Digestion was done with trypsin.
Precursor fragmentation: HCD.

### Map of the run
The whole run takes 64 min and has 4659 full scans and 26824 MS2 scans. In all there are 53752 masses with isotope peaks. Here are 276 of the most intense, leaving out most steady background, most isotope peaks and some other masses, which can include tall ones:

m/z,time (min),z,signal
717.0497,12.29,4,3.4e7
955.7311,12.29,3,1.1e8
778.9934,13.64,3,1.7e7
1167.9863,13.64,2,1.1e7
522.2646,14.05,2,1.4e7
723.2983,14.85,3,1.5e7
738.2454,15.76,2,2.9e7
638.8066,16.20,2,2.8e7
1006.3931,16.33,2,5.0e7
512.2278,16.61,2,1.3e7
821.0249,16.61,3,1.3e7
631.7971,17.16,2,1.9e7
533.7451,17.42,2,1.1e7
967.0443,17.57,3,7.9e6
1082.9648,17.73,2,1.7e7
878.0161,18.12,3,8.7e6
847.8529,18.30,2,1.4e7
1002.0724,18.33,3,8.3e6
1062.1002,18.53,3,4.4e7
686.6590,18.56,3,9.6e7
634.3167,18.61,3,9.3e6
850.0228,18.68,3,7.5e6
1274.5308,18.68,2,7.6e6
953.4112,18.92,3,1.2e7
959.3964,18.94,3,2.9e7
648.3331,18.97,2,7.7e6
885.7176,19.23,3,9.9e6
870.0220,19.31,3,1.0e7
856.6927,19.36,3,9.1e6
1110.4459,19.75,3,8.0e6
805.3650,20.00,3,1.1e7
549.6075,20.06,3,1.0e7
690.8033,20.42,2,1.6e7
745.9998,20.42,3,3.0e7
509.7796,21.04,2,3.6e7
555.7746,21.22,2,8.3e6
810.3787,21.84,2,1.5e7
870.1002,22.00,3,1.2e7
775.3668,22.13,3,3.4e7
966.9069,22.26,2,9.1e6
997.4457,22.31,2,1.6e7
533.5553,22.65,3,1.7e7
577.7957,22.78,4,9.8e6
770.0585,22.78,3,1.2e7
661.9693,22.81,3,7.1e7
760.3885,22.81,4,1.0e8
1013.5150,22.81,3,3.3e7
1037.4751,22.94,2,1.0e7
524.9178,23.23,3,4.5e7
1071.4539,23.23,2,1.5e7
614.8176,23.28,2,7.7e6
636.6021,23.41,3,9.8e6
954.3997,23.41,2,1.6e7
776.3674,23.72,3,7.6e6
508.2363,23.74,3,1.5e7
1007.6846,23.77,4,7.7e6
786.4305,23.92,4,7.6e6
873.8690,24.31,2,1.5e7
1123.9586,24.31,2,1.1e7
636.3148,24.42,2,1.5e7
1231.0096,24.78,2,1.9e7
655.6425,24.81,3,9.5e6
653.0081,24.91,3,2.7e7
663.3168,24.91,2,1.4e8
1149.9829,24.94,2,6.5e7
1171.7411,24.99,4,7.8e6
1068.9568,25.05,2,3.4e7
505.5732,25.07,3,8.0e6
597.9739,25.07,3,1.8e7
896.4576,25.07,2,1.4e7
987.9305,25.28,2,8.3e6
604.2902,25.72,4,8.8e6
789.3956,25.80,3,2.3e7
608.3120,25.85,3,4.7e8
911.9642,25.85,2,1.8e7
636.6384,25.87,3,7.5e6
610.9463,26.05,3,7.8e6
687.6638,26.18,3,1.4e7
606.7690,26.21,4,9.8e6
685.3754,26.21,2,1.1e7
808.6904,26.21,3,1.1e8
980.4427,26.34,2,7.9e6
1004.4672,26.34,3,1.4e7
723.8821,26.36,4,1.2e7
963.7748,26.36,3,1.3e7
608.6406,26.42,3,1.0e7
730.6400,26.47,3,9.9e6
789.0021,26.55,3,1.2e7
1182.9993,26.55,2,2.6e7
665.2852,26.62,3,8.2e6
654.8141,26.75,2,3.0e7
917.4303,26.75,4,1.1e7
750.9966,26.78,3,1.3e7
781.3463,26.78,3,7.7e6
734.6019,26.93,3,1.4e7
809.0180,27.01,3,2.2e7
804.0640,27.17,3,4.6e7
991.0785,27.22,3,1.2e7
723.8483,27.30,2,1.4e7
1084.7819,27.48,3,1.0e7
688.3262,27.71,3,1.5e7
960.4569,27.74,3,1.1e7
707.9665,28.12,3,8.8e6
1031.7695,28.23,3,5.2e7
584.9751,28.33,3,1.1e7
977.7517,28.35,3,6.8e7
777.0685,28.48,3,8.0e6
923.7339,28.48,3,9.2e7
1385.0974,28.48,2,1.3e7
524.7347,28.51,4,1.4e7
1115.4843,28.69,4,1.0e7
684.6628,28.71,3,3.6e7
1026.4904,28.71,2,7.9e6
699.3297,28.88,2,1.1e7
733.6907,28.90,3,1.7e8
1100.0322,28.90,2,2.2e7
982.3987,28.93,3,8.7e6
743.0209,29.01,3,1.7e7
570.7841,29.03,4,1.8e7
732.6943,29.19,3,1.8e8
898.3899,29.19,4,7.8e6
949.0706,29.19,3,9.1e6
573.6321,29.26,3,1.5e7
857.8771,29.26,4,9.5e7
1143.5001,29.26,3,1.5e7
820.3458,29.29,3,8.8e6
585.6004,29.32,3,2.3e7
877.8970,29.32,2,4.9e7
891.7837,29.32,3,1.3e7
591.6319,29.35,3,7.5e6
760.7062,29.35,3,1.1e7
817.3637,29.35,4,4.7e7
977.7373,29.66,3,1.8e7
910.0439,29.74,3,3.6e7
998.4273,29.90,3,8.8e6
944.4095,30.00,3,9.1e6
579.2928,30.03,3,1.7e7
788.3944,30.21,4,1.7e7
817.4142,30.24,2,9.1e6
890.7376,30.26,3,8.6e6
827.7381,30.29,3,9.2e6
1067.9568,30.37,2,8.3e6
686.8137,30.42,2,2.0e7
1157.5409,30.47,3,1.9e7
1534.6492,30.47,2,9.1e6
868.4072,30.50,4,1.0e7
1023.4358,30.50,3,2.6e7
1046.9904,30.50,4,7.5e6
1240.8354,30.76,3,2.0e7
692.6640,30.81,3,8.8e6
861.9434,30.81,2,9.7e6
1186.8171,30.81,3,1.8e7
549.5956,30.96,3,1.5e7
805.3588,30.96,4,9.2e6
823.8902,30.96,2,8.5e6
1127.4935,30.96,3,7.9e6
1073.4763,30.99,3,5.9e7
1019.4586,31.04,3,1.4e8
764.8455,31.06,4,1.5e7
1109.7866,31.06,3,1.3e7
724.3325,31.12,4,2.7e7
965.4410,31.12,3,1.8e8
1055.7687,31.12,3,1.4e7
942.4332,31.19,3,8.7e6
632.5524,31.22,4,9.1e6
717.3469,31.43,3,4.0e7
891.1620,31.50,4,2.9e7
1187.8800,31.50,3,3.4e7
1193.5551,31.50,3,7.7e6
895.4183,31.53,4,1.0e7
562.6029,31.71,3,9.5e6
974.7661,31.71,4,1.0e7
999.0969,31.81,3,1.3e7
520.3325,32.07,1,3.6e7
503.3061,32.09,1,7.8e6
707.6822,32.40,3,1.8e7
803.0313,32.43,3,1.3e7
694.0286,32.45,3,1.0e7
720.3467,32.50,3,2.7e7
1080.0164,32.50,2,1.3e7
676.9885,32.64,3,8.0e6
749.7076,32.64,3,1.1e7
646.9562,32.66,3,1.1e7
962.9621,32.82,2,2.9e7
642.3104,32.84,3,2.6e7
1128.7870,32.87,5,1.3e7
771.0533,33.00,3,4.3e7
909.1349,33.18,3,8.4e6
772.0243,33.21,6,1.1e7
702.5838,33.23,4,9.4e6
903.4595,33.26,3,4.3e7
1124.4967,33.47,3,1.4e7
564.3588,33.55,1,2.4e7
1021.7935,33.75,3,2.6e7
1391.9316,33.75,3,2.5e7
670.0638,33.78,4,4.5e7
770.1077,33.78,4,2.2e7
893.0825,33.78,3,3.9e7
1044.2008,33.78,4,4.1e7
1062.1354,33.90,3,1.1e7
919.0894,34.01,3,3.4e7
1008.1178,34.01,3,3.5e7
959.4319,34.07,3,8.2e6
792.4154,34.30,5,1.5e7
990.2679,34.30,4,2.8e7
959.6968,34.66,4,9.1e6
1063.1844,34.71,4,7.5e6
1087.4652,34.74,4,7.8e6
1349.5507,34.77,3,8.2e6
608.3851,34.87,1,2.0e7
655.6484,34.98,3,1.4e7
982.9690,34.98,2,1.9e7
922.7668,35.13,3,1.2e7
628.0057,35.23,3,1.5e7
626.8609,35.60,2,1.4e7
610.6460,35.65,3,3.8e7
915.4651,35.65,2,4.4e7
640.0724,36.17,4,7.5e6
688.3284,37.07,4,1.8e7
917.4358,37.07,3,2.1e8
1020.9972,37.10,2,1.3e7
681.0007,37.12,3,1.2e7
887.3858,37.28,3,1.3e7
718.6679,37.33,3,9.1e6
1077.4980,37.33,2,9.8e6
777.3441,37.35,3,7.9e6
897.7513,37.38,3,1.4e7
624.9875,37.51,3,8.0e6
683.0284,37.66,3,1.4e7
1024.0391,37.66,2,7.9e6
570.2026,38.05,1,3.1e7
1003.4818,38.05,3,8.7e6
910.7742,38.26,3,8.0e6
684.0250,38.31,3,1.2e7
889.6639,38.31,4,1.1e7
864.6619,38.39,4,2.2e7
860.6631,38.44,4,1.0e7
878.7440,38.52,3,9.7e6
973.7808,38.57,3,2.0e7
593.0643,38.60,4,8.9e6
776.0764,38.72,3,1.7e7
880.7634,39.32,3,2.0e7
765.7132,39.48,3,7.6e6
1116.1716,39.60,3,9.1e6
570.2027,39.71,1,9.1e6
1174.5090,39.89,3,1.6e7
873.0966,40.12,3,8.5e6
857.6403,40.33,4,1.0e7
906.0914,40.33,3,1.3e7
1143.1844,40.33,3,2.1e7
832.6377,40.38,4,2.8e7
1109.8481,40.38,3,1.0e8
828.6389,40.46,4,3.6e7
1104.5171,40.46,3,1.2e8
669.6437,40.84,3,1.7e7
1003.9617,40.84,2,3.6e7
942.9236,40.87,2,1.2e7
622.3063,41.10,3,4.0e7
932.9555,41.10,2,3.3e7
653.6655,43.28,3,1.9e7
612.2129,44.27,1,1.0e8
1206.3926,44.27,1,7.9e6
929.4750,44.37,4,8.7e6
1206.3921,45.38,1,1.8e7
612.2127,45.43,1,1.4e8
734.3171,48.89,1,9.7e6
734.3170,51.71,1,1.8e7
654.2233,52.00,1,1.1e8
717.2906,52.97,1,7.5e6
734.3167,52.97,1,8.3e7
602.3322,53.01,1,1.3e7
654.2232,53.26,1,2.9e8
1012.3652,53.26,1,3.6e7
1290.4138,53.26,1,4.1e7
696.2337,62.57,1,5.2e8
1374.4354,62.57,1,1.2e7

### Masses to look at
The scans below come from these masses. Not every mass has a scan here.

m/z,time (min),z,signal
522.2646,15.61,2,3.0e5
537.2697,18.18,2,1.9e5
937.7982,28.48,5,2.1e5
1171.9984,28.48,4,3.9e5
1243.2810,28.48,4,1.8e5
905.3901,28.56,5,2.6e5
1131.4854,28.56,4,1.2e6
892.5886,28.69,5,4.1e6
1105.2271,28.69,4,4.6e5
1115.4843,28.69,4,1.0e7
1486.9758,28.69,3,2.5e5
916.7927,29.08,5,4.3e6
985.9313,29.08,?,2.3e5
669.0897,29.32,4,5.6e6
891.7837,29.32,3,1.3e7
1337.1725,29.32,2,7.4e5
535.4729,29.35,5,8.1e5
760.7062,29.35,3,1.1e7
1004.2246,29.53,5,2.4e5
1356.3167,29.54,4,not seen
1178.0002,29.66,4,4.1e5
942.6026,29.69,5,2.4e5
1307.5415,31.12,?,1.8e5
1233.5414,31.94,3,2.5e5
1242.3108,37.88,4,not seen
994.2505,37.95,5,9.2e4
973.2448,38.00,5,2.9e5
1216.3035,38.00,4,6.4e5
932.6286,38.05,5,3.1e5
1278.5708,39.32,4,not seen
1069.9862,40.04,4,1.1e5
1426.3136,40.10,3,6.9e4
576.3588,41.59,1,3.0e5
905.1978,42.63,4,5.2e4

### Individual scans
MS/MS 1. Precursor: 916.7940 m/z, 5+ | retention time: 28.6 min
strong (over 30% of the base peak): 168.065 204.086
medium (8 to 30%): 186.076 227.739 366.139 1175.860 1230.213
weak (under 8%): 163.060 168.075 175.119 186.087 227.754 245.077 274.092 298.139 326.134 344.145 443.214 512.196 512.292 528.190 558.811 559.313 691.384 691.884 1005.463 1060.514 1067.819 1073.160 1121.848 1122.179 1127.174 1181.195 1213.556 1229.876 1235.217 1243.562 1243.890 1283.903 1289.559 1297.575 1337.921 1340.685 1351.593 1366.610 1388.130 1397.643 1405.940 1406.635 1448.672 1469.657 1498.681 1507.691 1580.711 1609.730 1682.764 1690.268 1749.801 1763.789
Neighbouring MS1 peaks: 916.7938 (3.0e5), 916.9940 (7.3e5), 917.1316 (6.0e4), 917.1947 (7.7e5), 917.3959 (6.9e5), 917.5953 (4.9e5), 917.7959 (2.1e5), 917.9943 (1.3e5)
Putative IDs: {"EDVVFTC[Carbamidomethyl]QVEHDSQPAITEN[Glycan:HexNAc4Hex5Fuc1]HTVR": 0.90}
Explained peaks: 175.119 y1 +R, 512.292 y4 +HTV, 245.077 b2 +ED, 344.145 b3 +V, 443.214 b4 +V, 326.134 b3-H2O, 168.065 ox HexNAc-2H2O, 186.076 ox HexNAc-H2O, 204.086 ox HexNAc, 366.139 ox HexHexNAc, 512.196 ox HexHexNAcFuc, 528.190 ox Hex2HexNAc, 1005.463 Y1+++, 1073.160 Y2+++, 1121.848 Y2+Fuc+++, 1127.174 Y3+++, 1181.195 Y4+++, 1235.217 Y5+++, 1507.691 Y1++, 1580.711 Y1+Fuc++, 1690.268 Y3++, 1122.179 Y2+Fuc+++ M+1

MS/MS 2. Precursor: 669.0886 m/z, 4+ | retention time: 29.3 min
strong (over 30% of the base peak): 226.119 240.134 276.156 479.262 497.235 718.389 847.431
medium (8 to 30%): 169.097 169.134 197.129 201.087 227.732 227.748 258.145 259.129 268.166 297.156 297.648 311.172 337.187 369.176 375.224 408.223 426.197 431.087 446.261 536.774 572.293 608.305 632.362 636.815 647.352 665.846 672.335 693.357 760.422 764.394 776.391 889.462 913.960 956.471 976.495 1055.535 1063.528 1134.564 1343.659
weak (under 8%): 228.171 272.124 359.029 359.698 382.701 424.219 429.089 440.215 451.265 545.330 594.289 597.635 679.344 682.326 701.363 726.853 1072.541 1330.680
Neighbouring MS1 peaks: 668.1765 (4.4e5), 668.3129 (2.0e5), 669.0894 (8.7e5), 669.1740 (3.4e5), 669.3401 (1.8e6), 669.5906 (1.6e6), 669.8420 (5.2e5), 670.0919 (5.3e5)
Putative IDs: {"APAPAAPAAEPQAEAPVASSEQSVAVKE": 0.90, "PAAPAAPAAEPQAEAPVASSEQSVAVKE": 0.10}
The peaks leave doubt about the order of one residue pair.
Explained peaks for the first candidate: 276.156 y2 +KE, 375.224 y3 +V, 446.261 y4 +A, 545.330 y5 +V, 632.362 y6 +S, 760.422 y7 +Q, 889.462 y8 +E, 976.495 y9 +S, 1063.528 y10 +S, 1134.564 y11 +A, 1330.680 y13 +PV, 665.846 y13++, 701.363 y14++ +A, 913.960 y18++, 169.097 b2 +AP, 240.134 b3 +A, 337.187 b4 +P, 408.223 b5 +A, 479.262 b6 +A, 647.352 b8 +PA, 718.389 b9 +A, 847.431 b10 +E, 1072.541 b12 +PQ, 1343.659 b15 +AEA, 258.145 y2-H2O, 259.129 y2-NH3, 451.265 a6, 169.134 PV-CO internal, 197.129 PV internal, 201.087 AE internal, 226.119 PQ internal, 228.171 VK internal, 268.166 APV internal, 272.124 AAE internal, 297.156 PQA internal, 311.172 APAA internal, 369.176 PAAE internal, 426.197 AEPQ internal, 497.235 PQAEA internal, 594.289 PAAEPQ internal

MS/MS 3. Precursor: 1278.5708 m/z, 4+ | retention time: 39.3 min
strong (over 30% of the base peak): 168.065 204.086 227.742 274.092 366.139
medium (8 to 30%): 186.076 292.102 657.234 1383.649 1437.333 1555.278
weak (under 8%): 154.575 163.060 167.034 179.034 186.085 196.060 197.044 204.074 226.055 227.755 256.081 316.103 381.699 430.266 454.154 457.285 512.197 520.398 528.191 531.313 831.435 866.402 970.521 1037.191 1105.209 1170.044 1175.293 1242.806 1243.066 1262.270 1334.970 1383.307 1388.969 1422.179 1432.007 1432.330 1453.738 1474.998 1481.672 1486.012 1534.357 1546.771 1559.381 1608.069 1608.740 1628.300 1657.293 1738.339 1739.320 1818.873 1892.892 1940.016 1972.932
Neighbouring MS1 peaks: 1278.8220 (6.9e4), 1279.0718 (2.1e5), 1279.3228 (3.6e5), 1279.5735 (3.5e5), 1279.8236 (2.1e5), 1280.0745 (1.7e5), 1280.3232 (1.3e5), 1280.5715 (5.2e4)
Putative IDs: {"VDHESLNATPQVAMQVLEIHYTPSVK plus an N-glycan near 2205 Da; its composition is open": 0.90}
Explained peaks: 430.266 y4, 531.313 y5 +T, 831.435 y7 +HY, 1940.016 y17, 970.521 y17++, 866.402 b8, 168.065 ox HexNAc-2H2O, 186.076 ox HexNAc-H2O, 204.086 ox HexNAc, 274.092 ox NeuAc-H2O, 292.102 ox NeuAc, 366.139 ox HexHexNAc, 528.191 ox Hex2HexNAc, 657.234 ox HexHexNAcNeuAc, 1037.191 Y1+++, 1453.738 Y0++, 1555.278 Y1++, 1818.873 Y4++, 186.085 NA internal

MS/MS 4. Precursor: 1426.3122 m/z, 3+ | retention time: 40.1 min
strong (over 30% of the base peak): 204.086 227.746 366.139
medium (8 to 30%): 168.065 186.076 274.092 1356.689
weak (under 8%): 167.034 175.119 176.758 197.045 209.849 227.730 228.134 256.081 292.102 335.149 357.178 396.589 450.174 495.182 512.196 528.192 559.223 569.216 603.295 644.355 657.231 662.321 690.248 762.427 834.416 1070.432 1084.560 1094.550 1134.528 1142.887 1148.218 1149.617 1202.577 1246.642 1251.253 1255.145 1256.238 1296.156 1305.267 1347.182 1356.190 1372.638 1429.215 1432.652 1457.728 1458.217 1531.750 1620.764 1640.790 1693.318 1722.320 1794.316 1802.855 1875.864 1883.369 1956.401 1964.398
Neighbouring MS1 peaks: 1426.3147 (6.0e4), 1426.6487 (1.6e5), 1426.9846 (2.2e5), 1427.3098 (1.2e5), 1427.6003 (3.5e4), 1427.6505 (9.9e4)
Putative IDs: {"VQEVLNGTEVNLQHLTALVDC[Carbamidomethyl]R plus an N-glycan near 1769 Da; its composition is open": 0.90}
Explained peaks: 175.119 y1 +R, 335.149 y2 +C[Carbamidomethyl], 450.174 y3 +D, 834.416 y7, 1084.560 y9 +HL, 228.134 b2 +VQ, 357.178 b3 +E, 168.065 ox HexNAc-2H2O, 186.076 ox HexNAc-H2O, 204.086 ox HexNAc, 366.139 ox HexHexNAc, 512.196 ox HexHexNAcFuc, 528.192 ox Hex2HexNAc, 1356.190 Y1++, 1429.215 Y1+Fuc++, 1457.728 Y2++, 1356.689 Y1++ M+1

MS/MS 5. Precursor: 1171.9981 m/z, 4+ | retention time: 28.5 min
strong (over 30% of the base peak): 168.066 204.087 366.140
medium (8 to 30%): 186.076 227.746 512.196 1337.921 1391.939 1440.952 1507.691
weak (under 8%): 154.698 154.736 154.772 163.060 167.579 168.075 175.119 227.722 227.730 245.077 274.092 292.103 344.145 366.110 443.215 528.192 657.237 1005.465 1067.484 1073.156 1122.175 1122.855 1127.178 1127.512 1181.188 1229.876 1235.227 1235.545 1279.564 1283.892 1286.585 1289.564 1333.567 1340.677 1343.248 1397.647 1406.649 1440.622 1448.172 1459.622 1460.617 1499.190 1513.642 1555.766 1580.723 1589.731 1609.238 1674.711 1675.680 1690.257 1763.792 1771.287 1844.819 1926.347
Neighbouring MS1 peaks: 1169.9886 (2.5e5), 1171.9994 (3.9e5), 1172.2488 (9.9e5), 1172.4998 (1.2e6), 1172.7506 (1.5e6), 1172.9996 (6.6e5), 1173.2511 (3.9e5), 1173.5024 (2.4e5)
Putative IDs: {"EDVVFTC[Carbamidomethyl]QVEHDSQPAITENHTVR, glycosylated (about 1874 Da of glycan, composition uncertain)": 0.90}
Explained peaks: 175.119 y1 +R, 245.077 b2 +ED, 344.145 b3 +V, 443.215 b4 +V, 1459.622 b12, 1674.711 b14 +SQ, 168.066 ox HexNAc-2H2O, 186.076 ox HexNAc-H2O, 204.087 ox HexNAc, 366.140 ox HexHexNAc, 512.196 ox HexHexNAcFuc, 528.192 ox Hex2HexNAc, 1005.465 Y1+++, 1073.156 Y2+++, 1127.178 Y3+++, 1181.188 Y4+++, 1507.691 Y1++, 1580.723 Y1+Fuc++, 1609.238 Y2++, 1690.257 Y3++, 1771.287 Y4++, 1127.512 Y3+++ M+1, 1460.617 b12 M+1

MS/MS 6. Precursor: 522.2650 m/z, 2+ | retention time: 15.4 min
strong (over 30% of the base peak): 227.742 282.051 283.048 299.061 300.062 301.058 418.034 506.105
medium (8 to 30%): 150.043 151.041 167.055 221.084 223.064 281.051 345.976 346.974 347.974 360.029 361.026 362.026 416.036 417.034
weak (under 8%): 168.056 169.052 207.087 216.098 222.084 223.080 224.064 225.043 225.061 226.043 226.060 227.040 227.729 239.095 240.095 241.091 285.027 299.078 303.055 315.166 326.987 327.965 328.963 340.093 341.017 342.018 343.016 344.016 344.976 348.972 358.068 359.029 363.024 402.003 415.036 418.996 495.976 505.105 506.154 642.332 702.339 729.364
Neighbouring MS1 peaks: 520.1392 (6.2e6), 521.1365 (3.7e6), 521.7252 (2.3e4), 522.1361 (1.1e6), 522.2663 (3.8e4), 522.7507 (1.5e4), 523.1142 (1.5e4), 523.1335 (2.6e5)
Putative IDs: {"VSGASPGGQQR": 0.60}
Explained peaks: 642.332 y6, 729.364 y7 +S, 315.166 b4

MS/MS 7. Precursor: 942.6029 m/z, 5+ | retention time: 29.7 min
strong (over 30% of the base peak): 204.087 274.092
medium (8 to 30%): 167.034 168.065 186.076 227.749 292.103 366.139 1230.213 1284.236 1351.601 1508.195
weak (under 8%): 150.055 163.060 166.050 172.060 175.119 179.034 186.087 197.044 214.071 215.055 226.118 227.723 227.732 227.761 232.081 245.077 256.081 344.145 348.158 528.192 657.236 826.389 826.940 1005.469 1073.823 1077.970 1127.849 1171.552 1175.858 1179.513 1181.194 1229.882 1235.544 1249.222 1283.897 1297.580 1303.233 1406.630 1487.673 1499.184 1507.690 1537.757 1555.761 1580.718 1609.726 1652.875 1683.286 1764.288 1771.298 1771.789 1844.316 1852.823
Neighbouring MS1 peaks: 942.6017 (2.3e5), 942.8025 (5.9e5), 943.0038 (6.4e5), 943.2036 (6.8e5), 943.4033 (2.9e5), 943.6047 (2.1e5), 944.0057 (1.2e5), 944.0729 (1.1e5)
Putative IDs: no confident match

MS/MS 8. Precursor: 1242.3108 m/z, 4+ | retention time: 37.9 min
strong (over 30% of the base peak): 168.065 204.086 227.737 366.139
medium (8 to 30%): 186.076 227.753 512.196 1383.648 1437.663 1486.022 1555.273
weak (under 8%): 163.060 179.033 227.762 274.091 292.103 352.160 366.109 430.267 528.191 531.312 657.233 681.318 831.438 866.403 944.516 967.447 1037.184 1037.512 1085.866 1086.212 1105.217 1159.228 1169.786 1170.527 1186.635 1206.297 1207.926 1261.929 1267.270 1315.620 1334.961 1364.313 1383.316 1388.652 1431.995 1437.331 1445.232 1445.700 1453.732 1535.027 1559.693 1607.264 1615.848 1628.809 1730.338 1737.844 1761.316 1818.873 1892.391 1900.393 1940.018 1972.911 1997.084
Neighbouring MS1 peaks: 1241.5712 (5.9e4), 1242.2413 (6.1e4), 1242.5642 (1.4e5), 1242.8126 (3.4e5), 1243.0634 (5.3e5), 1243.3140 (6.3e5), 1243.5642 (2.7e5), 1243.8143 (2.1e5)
Putative IDs: {"VDHESLN[Glycan:HexNAc4Hex5Fuc1NeuAc1]ATPQVAMQVLEIHYTPSVK": 0.90}
Explained peaks: 430.267 y4, 531.312 y5 +T, 831.438 y7 +HY, 944.516 y8 +I, 1186.635 y10 +LE, 1615.848 y14, 1940.018 y17 +PQV, 352.160 b3 +VDH, 681.318 b6 +ESL, 866.403 b8 +NA, 967.447 b9 +T, 168.065 ox HexNAc-2H2O, 186.076 ox HexNAc-H2O, 204.086 ox HexNAc, 274.091 ox NeuAc-H2O, 292.103 ox NeuAc, 366.139 ox HexHexNAc, 512.196 ox HexHexNAcFuc, 528.191 ox Hex2HexNAc, 657.233 ox HexHexNAcNeuAc, 1037.184 Y1+++, 1085.866 Y1+Fuc+++, 1453.732 Y0++, 1555.273 Y1++, 1737.844 Y3++, 1818.873 Y4++, 1037.512 Y1+++ M+1

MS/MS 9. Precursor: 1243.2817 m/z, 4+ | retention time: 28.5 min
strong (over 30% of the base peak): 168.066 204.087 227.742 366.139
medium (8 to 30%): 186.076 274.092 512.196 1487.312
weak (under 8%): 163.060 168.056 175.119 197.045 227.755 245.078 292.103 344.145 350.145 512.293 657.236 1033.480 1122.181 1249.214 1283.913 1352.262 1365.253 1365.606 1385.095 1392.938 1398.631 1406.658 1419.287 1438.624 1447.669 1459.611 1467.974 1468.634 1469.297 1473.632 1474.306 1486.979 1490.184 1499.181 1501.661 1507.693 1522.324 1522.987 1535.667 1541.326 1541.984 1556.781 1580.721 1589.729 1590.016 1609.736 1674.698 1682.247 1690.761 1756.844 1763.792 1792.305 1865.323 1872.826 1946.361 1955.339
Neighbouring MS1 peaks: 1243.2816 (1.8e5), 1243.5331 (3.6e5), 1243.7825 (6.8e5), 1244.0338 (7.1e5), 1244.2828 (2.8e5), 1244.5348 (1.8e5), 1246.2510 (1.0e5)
Putative IDs: {"EDVVFTC[Carbamidomethyl]QVEHDSQPAITENHTVR plus an N-glycan near 2159 Da; its composition is open": 0.90}
Explained peaks: 175.119 y1 +R, 512.293 y4 +HTV, 245.078 b2 +ED, 344.145 b3 +V, 1459.611 b12, 1674.698 b14 +SQ, 168.066 ox HexNAc-2H2O, 186.076 ox HexNAc-H2O, 204.087 ox HexNAc, 366.139 ox HexHexNAc, 512.196 ox HexHexNAcFuc, 1507.693 Y1++, 1580.721 Y1+Fuc++, 1682.247 Y2+Fuc++

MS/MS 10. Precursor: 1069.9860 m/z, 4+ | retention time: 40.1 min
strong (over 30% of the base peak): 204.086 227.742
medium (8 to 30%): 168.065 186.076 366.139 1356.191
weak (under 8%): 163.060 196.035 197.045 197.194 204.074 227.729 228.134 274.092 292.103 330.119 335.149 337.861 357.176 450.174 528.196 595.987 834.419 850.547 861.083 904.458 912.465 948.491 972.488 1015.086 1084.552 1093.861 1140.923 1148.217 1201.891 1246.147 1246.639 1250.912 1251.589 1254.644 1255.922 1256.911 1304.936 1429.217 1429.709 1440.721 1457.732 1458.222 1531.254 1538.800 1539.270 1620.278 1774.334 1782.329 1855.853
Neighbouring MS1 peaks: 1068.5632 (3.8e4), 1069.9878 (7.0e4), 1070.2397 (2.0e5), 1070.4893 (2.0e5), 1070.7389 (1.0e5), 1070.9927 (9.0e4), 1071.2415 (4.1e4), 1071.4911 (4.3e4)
Putative IDs: {"VQEVLNGTEVNLQHLTALVDC[Carbamidomethyl]R carrying about 1769 Da of N-glycan of unsettled composition": 0.90}
Explained peaks: 335.149 y2 +C[Carbamidomethyl]R, 450.174 y3 +D, 834.419 y7, 1084.552 y9 +HL, 1538.800 y13, 228.134 b2 +VQ, 357.176 b3 +E, 904.458 y16-H2O++, 168.065 ox HexNAc-2H2O, 186.076 ox HexNAc-H2O, 204.086 ox HexNAc, 366.139 ox HexHexNAc, 528.196 ox Hex2HexNAc, 1254.644 Y0++, 1356.191 Y1++, 1429.217 Y1+Fuc++, 1457.732 Y2++, 1429.709 Y1+Fuc++ M+1, 1458.222 Y2++ M+1

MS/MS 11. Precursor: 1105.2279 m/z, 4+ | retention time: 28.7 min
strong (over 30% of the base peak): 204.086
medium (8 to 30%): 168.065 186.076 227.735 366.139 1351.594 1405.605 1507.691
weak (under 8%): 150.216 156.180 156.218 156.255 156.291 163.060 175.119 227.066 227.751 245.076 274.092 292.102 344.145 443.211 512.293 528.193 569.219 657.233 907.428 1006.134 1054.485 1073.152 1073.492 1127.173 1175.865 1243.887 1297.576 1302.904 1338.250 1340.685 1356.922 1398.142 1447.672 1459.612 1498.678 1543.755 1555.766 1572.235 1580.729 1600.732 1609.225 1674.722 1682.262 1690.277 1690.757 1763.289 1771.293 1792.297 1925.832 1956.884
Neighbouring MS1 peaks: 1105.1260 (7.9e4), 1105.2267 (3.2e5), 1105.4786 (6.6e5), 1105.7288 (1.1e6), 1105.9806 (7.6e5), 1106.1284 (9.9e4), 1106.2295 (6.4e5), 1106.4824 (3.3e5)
Putative IDs: {"EDVVFTC[Carbamidomethyl]QVEHDSQPAITENHTVR with an N-glycan of about 1607 Da, composition not settled": 0.90}
Explained peaks: 175.119 y1 +R, 512.293 y4 +HTV, 245.076 b2 +ED, 344.145 b3 +V, 443.211 b4 +V, 1459.612 b12, 227.066 b2-H2O, 168.065 ox HexNAc-2H2O, 186.076 ox HexNAc-H2O, 204.086 ox HexNAc, 366.139 ox HexHexNAc, 528.193 ox Hex2HexNAc, 1073.152 Y2+++, 1127.173 Y3+++, 1507.691 Y1++, 1580.729 Y1+Fuc++, 1609.225 Y2++, 1682.262 Y2+Fuc++, 1771.293 Y4++, 1073.492 Y2+++ M+1

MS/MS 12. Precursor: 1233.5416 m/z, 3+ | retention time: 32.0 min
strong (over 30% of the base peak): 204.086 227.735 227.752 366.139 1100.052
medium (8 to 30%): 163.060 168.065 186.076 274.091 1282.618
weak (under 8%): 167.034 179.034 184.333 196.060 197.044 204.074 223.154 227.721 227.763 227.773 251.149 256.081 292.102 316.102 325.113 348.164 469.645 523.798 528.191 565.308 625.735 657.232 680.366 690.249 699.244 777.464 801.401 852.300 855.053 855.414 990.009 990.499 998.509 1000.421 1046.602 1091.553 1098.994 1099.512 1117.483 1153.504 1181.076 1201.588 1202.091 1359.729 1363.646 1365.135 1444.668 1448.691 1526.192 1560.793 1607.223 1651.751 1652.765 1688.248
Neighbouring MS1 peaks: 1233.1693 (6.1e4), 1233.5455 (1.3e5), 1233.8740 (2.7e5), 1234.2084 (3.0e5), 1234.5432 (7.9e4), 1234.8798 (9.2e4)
Putative IDs: {"HLNASNPSEPATVIFTAAR with an N-glycan of about 1703 Da, composition not settled": 0.90}
Explained peaks: 565.308 y5, 777.464 y7 +VI, 1046.602 y10 +PAT, 523.798 y10++, 1359.729 y13 +PSE, 680.366 y13++, 1560.793 y15 +SN, 251.149 b2 +HL, 348.164 b3-NH3, 223.154 a2, 168.065 ox HexNAc-2H2O, 186.076 ox HexNAc-H2O, 204.086 ox HexNAc, 366.139 ox HexHexNAc, 528.191 ox Hex2HexNAc, 801.401 Y2+++, 855.414 Y3+++, 998.509 Y0++, 1100.052 Y1++, 1201.588 Y2++, 1282.618 Y3++, 1363.646 Y4++, 1444.668 Y5++, 1202.091 Y2++ M+1

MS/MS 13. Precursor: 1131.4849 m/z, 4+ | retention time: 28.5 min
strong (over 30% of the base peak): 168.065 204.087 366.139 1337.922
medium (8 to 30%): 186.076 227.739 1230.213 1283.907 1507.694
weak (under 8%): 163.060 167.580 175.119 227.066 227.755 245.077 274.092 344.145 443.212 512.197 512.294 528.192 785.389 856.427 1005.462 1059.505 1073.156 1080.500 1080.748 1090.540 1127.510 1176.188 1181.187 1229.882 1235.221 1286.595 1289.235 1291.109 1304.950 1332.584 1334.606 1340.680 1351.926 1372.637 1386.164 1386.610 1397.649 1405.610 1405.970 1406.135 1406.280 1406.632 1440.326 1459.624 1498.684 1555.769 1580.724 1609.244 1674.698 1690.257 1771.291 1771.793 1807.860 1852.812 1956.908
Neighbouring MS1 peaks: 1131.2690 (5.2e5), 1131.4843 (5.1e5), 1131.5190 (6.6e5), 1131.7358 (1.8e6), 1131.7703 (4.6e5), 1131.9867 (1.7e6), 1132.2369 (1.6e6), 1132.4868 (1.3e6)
Putative IDs: {"EDVVFTC[Carbamidomethyl]QVEHDSQPAITENHTVR, glycosylated (about 1712 Da of glycan, composition uncertain)": 0.90}
Explained peaks: 175.119 y1 +R, 512.294 y4 +HTV, 856.427 y7 +TEN, 245.077 b2 +ED, 344.145 b3 +V, 443.212 b4 +V, 1459.624 b12, 1674.698 b14 +SQ, 227.066 b2-H2O, 168.065 ox HexNAc-2H2O, 186.076 ox HexNAc-H2O, 204.087 ox HexNAc, 366.139 ox HexHexNAc, 512.197 ox HexHexNAcFuc, 528.192 ox Hex2HexNAc, 1005.462 Y1+++, 1073.156 Y2+++, 1181.187 Y4+++, 1235.221 Y5+++, 1507.694 Y1++, 1580.724 Y1+Fuc++, 1609.244 Y2++, 1690.257 Y3++, 1771.291 Y4++, 1771.793 Y4++ M+1

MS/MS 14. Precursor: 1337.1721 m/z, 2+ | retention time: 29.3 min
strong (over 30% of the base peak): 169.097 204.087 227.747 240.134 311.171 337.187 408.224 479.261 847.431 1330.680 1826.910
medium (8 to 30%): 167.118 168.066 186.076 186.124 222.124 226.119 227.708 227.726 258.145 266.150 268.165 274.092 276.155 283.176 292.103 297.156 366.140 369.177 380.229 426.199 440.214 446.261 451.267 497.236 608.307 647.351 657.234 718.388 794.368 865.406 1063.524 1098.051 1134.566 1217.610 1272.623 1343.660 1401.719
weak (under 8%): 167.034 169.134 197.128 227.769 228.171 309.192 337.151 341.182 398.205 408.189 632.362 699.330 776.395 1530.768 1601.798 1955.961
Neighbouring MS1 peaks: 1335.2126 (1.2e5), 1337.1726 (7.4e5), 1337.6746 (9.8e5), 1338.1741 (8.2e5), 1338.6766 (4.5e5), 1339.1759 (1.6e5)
The same neutral mass as scan 2, in a different charge state and at about the same time. Recurring here: that scan's b10, b15, y2, y4, y6, y10, y11 and y13.
Putative IDs: {"APAPAAPAAEPQAEAPVASSEQSVAVKE": 0.99}
Explained peaks: 276.155 y2 +KE, 446.261 y4 +AV, 632.362 y6 +SV, 1063.524 y10, 1134.566 y11 +A, 1330.680 y13 +PV, 1401.719 y14 +A, 1530.768 y15 +E, 1601.798 y16 +A, 1826.910 y18 +PQ, 1955.961 y19 +E, 1098.051 y22++ +PAA, 1217.610 y25++ +PAA, 169.097 b2 +AP, 240.134 b3 +A, 337.187 b4 +P, 408.224 b5 +A, 479.261 b6 +A, 647.351 b8 +PA, 718.388 b9 +A, 847.431 b10 +E, 1272.623 b14, 1343.660 b15 +A, 258.145 y2-H2O, 222.124 b3-H2O, 309.192 a4, 380.229 a5, 451.267 a6, 169.134 PV-CO internal, 197.128 PV internal, 226.119 PQ internal, 228.171 VK internal, 266.150 PAP internal, 268.165 APV internal, 297.156 PQA internal, 311.171 APAA internal, 369.177 PAAE internal, 426.199 AEPQ internal, 497.236 PQAEA internal

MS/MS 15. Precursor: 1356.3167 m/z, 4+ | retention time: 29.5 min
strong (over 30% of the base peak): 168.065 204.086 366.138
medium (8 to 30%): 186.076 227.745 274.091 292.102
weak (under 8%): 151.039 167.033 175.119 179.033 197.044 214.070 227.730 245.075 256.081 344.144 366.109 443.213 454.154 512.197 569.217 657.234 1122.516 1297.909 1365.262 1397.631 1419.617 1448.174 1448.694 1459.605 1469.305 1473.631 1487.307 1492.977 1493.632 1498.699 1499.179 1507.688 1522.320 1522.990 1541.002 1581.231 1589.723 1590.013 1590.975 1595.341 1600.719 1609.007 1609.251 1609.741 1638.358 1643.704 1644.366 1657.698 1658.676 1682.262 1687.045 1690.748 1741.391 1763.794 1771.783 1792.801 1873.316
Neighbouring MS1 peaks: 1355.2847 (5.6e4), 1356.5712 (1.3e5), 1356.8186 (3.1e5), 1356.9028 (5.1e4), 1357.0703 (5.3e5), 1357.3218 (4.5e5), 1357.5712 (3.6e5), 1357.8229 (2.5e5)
Putative IDs: {"EDVVFTC[Carbamidomethyl]QVEHDSQPAITENHTVR with an N-glycan of about 2611 Da, composition not settled": 0.90}
Explained peaks: 175.119 y1 +R, 245.075 b2 +ED, 344.144 b3 +V, 443.213 b4 +V, 1459.605 b12, 1771.783 b15 +SQP, 1657.698 b14-NH3, 168.065 ox HexNAc-2H2O, 186.076 ox HexNAc-H2O, 204.086 ox HexNAc, 274.091 ox NeuAc-H2O, 292.102 ox NeuAc, 366.138 ox HexHexNAc, 657.234 ox HexHexNAcNeuAc, 1507.688 Y1++, 1609.251 Y2++

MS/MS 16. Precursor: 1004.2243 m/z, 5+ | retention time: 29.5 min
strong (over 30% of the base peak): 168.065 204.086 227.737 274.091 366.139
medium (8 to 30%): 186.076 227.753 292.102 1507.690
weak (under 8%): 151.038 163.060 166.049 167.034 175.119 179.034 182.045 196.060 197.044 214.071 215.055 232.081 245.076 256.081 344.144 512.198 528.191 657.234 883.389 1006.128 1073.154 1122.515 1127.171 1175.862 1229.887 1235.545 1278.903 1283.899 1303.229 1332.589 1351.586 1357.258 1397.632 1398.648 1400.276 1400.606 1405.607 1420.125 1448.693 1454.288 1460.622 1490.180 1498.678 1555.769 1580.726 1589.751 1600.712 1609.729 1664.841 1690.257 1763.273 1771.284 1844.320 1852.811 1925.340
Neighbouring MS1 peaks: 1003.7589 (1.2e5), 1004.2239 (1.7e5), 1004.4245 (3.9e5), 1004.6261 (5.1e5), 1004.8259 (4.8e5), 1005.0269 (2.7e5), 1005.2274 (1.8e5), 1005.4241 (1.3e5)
Putative IDs: no confident match

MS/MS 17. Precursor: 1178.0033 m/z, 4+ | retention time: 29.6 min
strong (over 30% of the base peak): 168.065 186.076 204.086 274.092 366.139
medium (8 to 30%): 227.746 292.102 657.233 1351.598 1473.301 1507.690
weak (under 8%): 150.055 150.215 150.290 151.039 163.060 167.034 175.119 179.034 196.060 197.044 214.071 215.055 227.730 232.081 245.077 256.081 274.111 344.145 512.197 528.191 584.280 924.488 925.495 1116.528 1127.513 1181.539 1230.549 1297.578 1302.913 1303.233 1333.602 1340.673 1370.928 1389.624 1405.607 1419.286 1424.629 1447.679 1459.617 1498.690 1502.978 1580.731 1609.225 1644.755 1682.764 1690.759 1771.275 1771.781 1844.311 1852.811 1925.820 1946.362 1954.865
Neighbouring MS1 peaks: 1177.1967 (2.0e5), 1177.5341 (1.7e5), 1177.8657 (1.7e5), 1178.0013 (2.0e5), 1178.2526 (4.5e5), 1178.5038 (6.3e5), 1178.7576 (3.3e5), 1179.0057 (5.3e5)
Putative IDs: {"EDVVFTC[Carbamidomethyl]QVEHDSQPAITEN[Glycan:HexNAc4Hex4Fuc1NeuAc1]HTVR": 0.90}
Explained peaks: 175.119 y1 +R, 245.077 b2 +ED, 344.145 b3 +V, 1459.617 b12, 168.065 ox HexNAc-2H2O, 186.076 ox HexNAc-H2O, 204.086 ox HexNAc, 274.092 ox NeuAc-H2O, 292.102 ox NeuAc, 366.139 ox HexHexNAc, 512.197 ox HexHexNAcFuc, 528.191 ox Hex2HexNAc, 657.233 ox HexHexNAcNeuAc, 1507.690 Y1++, 1580.731 Y1+Fuc++, 1609.225 Y2++, 1771.275 Y4++, 1771.781 Y4++ M+1

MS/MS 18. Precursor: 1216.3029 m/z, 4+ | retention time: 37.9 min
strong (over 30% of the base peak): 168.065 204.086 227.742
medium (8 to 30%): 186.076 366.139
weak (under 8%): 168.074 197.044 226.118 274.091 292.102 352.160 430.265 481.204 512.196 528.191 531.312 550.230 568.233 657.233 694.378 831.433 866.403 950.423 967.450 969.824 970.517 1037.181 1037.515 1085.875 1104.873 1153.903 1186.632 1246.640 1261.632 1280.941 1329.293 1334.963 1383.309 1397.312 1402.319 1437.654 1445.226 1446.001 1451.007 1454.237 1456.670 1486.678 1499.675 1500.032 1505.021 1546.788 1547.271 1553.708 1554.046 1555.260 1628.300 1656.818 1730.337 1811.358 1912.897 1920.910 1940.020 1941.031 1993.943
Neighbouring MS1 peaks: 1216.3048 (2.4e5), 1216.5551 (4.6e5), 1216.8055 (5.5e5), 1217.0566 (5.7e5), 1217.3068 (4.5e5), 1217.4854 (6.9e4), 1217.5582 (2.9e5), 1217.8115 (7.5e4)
Putative IDs: {"VDHESLNATPQVAMQVLEIHYTPSVK plus an N-glycan near 1956 Da; its composition is open": 0.90}
Explained peaks: 430.265 y4, 531.312 y5 +T, 694.378 y6 +Y, 831.433 y7 +H, 1186.632 y10 +LEI, 1940.020 y17, 970.517 y17++, 352.160 b3 +VDH, 481.204 b4 +E, 568.233 b5 +S, 866.403 b8 +LNA, 967.450 b9 +T, 550.230 b5-H2O, 950.423 b9-NH3, 168.065 ox HexNAc-2H2O, 186.076 ox HexNAc-H2O, 204.086 ox HexNAc, 366.139 ox HexHexNAc, 512.196 ox HexHexNAcFuc, 528.191 ox Hex2HexNAc, 1037.181 Y1+++, 1085.875 Y1+Fuc+++, 1104.873 Y2+++, 1555.260 Y1++, 1628.300 Y1+Fuc++, 1656.818 Y2++, 226.118 PQ internal, 1037.515 Y1+++ M+1, 1941.031 y17 M+1

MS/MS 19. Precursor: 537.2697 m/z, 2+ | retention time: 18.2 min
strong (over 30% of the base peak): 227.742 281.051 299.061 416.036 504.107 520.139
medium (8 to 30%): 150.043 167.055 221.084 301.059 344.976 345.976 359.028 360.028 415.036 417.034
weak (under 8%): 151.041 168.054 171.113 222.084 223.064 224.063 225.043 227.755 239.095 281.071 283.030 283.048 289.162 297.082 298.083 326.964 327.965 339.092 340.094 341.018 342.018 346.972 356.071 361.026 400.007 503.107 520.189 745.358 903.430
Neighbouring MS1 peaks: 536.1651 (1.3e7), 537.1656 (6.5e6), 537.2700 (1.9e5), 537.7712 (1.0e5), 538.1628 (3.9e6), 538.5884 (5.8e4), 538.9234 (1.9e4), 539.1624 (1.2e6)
Putative IDs: {"VASAGGGIGDGGR": 0.90}
Explained peaks: 289.162 y3 +GGR, 745.358 y9, 903.430 y11 +SA, 171.113 b2 +VA

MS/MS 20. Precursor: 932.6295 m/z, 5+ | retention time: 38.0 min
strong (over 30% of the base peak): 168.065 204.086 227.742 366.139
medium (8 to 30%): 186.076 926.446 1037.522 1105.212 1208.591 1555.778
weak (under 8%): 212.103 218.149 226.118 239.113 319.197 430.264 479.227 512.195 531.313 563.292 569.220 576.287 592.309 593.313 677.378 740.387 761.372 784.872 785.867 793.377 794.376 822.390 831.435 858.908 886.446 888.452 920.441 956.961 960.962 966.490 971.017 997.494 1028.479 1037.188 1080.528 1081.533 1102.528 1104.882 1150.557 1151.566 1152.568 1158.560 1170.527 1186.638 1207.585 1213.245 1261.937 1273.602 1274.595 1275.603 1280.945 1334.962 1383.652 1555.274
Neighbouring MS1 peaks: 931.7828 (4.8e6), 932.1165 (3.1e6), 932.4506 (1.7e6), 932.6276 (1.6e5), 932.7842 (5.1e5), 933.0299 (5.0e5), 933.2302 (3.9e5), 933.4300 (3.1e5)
Putative IDs: unassigned

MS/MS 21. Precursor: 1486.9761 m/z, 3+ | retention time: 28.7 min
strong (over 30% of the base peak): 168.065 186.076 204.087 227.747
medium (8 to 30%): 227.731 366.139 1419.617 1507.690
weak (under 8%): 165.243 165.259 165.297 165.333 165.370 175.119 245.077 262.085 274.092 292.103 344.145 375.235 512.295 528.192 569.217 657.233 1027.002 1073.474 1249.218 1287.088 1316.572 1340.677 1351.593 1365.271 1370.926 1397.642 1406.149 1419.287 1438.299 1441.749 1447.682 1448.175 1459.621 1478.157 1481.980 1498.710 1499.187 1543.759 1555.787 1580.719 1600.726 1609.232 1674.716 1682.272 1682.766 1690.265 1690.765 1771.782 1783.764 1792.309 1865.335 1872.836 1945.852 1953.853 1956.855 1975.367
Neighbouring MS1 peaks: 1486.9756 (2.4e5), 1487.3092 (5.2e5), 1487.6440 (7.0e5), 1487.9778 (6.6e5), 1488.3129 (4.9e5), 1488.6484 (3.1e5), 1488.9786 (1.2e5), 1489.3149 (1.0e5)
Putative IDs: {"EDVVFTC[Carbamidomethyl]QVEHDSQPAITENHTVR, glycosylated (about 1648 Da of glycan, composition uncertain)": 0.90}
Explained peaks: 175.119 y1 +R, 375.235 y3 +TV, 512.295 y4 +H, 245.077 b2 +ED, 344.145 b3 +V, 1459.621 b12, 1674.716 b14 +SQ, 1771.782 b15 +P, 168.065 ox HexNAc-2H2O, 186.076 ox HexNAc-H2O, 204.087 ox HexNAc, 366.139 ox HexHexNAc, 528.192 ox Hex2HexNAc, 1406.149 Y0++, 1507.690 Y1++, 1580.719 Y1+Fuc++, 1609.232 Y2++, 1682.272 Y2+Fuc++, 1690.265 Y3++, 262.085 TC[Carbamidomethyl] internal, 1682.766 Y2+Fuc++ M+1, 1690.765 Y3++ M+1

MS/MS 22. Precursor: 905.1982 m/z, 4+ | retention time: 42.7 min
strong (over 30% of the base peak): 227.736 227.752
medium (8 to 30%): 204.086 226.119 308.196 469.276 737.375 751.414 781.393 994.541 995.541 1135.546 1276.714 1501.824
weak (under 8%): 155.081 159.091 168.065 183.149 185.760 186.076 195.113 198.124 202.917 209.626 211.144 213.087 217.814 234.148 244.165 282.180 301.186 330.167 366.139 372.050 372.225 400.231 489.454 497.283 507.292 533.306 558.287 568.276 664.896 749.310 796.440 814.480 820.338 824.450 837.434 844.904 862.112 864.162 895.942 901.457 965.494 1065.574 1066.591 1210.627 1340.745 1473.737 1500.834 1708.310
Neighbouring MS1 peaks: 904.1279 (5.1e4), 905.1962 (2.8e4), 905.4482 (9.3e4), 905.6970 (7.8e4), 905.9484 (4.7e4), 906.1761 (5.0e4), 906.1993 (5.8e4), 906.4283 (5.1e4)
Putative IDs: {"GSGSSEMIASQPASWLVQQLSPQIPQSQHPNAEK": 0.60}
Explained peaks: 558.287 y5, 1135.546 y10, 568.276 y10++, 1473.737 y13 +PQI, 737.375 y13++, 837.434 y15++ +LS, 901.457 y16++ +Q, 965.494 y17++ +Q, 749.310 b8, 330.167 y3-NH3, 159.091 immonium W

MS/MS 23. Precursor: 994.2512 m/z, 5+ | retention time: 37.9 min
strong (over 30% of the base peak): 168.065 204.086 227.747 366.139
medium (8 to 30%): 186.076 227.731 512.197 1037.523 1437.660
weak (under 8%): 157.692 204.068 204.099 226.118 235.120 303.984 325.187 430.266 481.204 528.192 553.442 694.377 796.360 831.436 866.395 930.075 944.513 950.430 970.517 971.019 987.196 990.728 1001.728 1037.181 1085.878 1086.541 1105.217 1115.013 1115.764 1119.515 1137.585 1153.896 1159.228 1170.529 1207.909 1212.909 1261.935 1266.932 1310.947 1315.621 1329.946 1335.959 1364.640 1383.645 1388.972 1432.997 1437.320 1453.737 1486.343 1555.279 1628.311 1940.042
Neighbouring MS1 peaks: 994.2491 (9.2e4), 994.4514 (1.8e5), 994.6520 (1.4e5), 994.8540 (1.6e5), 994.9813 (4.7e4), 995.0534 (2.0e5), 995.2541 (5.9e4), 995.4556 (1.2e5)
Putative IDs: {"VDHESLNATPQVAMQVLEIHYTPSVK carrying about 2061 Da of N-glycan of unsettled composition": 0.90}
Explained peaks: 430.266 y4, 694.377 y6 +YT, 831.436 y7 +H, 944.513 y8 +I, 1940.042 y17, 970.517 y17++, 481.204 b4, 866.395 b8, 168.065 ox HexNAc-2H2O, 186.076 ox HexNAc-H2O, 204.086 ox HexNAc, 366.139 ox HexHexNAc, 512.197 ox HexHexNAcFuc, 528.192 ox Hex2HexNAc, 1037.181 Y1+++, 1085.878 Y1+Fuc+++, 1212.909 Y4+++, 1266.932 Y5+++, 1453.737 Y0++, 1555.279 Y1++, 1628.311 Y1+Fuc++, 226.118 PQ internal, 325.187 PQV internal, 971.019 y17++ M+1, 1037.523 Y1+++ M+1

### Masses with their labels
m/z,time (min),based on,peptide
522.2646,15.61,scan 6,VSGASPGGQQR (uncertain)
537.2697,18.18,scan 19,VASAGGGIGDGGR
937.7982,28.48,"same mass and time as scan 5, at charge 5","EDVVFTC[Carbamidomethyl]QVEHDSQPAITENHTVR, glycosylated (about 1874 Da of glycan, composition uncertain)"
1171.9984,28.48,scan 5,EDVVFTC[Carbamidomethyl]QVEHDSQPAITENHTVR plus an N-glycan near 1874 Da; its composition is open
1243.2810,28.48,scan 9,EDVVFTC[Carbamidomethyl]QVEHDSQPAITENHTVR plus an N-glycan near 2159 Da; its composition is open
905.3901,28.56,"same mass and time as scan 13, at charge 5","EDVVFTC[Carbamidomethyl]QVEHDSQPAITENHTVR with an N-glycan of about 1712 Da, composition not settled"
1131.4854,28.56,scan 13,EDVVFTC[Carbamidomethyl]QVEHDSQPAITENHTVR carrying about 1712 Da of N-glycan of unsettled composition
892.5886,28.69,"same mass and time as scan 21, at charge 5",EDVVFTC[Carbamidomethyl]QVEHDSQPAITENHTVR plus an N-glycan near 1648 Da; its composition is open
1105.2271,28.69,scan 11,"EDVVFTC[Carbamidomethyl]QVEHDSQPAITENHTVR, glycosylated (about 1607 Da of glycan, composition uncertain)"
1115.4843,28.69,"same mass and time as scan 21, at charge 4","EDVVFTC[Carbamidomethyl]QVEHDSQPAITENHTVR, glycosylated (about 1648 Da of glycan, composition uncertain)"
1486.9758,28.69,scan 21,EDVVFTC[Carbamidomethyl]QVEHDSQPAITENHTVR plus an N-glycan near 1648 Da; its composition is open
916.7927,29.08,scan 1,EDVVFTC[Carbamidomethyl]QVEHDSQPAITEN[Glycan:HexNAc4Hex5Fuc1]HTVR
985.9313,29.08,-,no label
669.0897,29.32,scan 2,APAPAAPAAEPQAEAPVASSEQSVAVKE
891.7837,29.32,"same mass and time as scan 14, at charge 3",APAPAAPAAEPQAEAPVASSEQSVAVKE
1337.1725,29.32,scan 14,APAPAAPAAEPQAEAPVASSEQSVAVKE
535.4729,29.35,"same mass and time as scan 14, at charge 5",APAPAAPAAEPQAEAPVASSEQSVAVKE
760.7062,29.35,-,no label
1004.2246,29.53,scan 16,no label
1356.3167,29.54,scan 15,EDVVFTC[Carbamidomethyl]QVEHDSQPAITENHTVR carrying about 2611 Da of N-glycan of unsettled composition
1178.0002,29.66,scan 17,EDVVFTC[Carbamidomethyl]QVEHDSQPAITEN[Glycan:HexNAc4Hex4Fuc1NeuAc1]HTVR
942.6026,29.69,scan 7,no label
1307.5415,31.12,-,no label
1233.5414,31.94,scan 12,HLNASNPSEPATVIFTAAR plus an N-glycan near 1703 Da; its composition is open
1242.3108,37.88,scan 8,VDHESLN[Glycan:HexNAc4Hex5Fuc1NeuAc1]ATPQVAMQVLEIHYTPSVK
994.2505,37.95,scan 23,VDHESLNATPQVAMQVLEIHYTPSVK plus an N-glycan near 2061 Da; its composition is open
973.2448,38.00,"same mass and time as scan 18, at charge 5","VDHESLNATPQVAMQVLEIHYTPSVK, glycosylated (about 1956 Da of glycan, composition uncertain)"
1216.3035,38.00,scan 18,"VDHESLNATPQVAMQVLEIHYTPSVK with an N-glycan of about 1956 Da, composition not settled"
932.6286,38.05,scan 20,no label
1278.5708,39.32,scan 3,VDHESLNATPQVAMQVLEIHYTPSVK plus an N-glycan near 2205 Da; its composition is open
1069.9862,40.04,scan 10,"VQEVLNGTEVNLQHLTALVDC[Carbamidomethyl]R, glycosylated (about 1769 Da of glycan, composition uncertain)"
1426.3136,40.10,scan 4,VQEVLNGTEVNLQHLTALVDC[Carbamidomethyl]R carrying about 1769 Da of N-glycan of unsettled composition
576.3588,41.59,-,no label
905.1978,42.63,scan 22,GSGSSEMIASQPASWLVQQLSPQIPQSQHPNAEK (uncertain)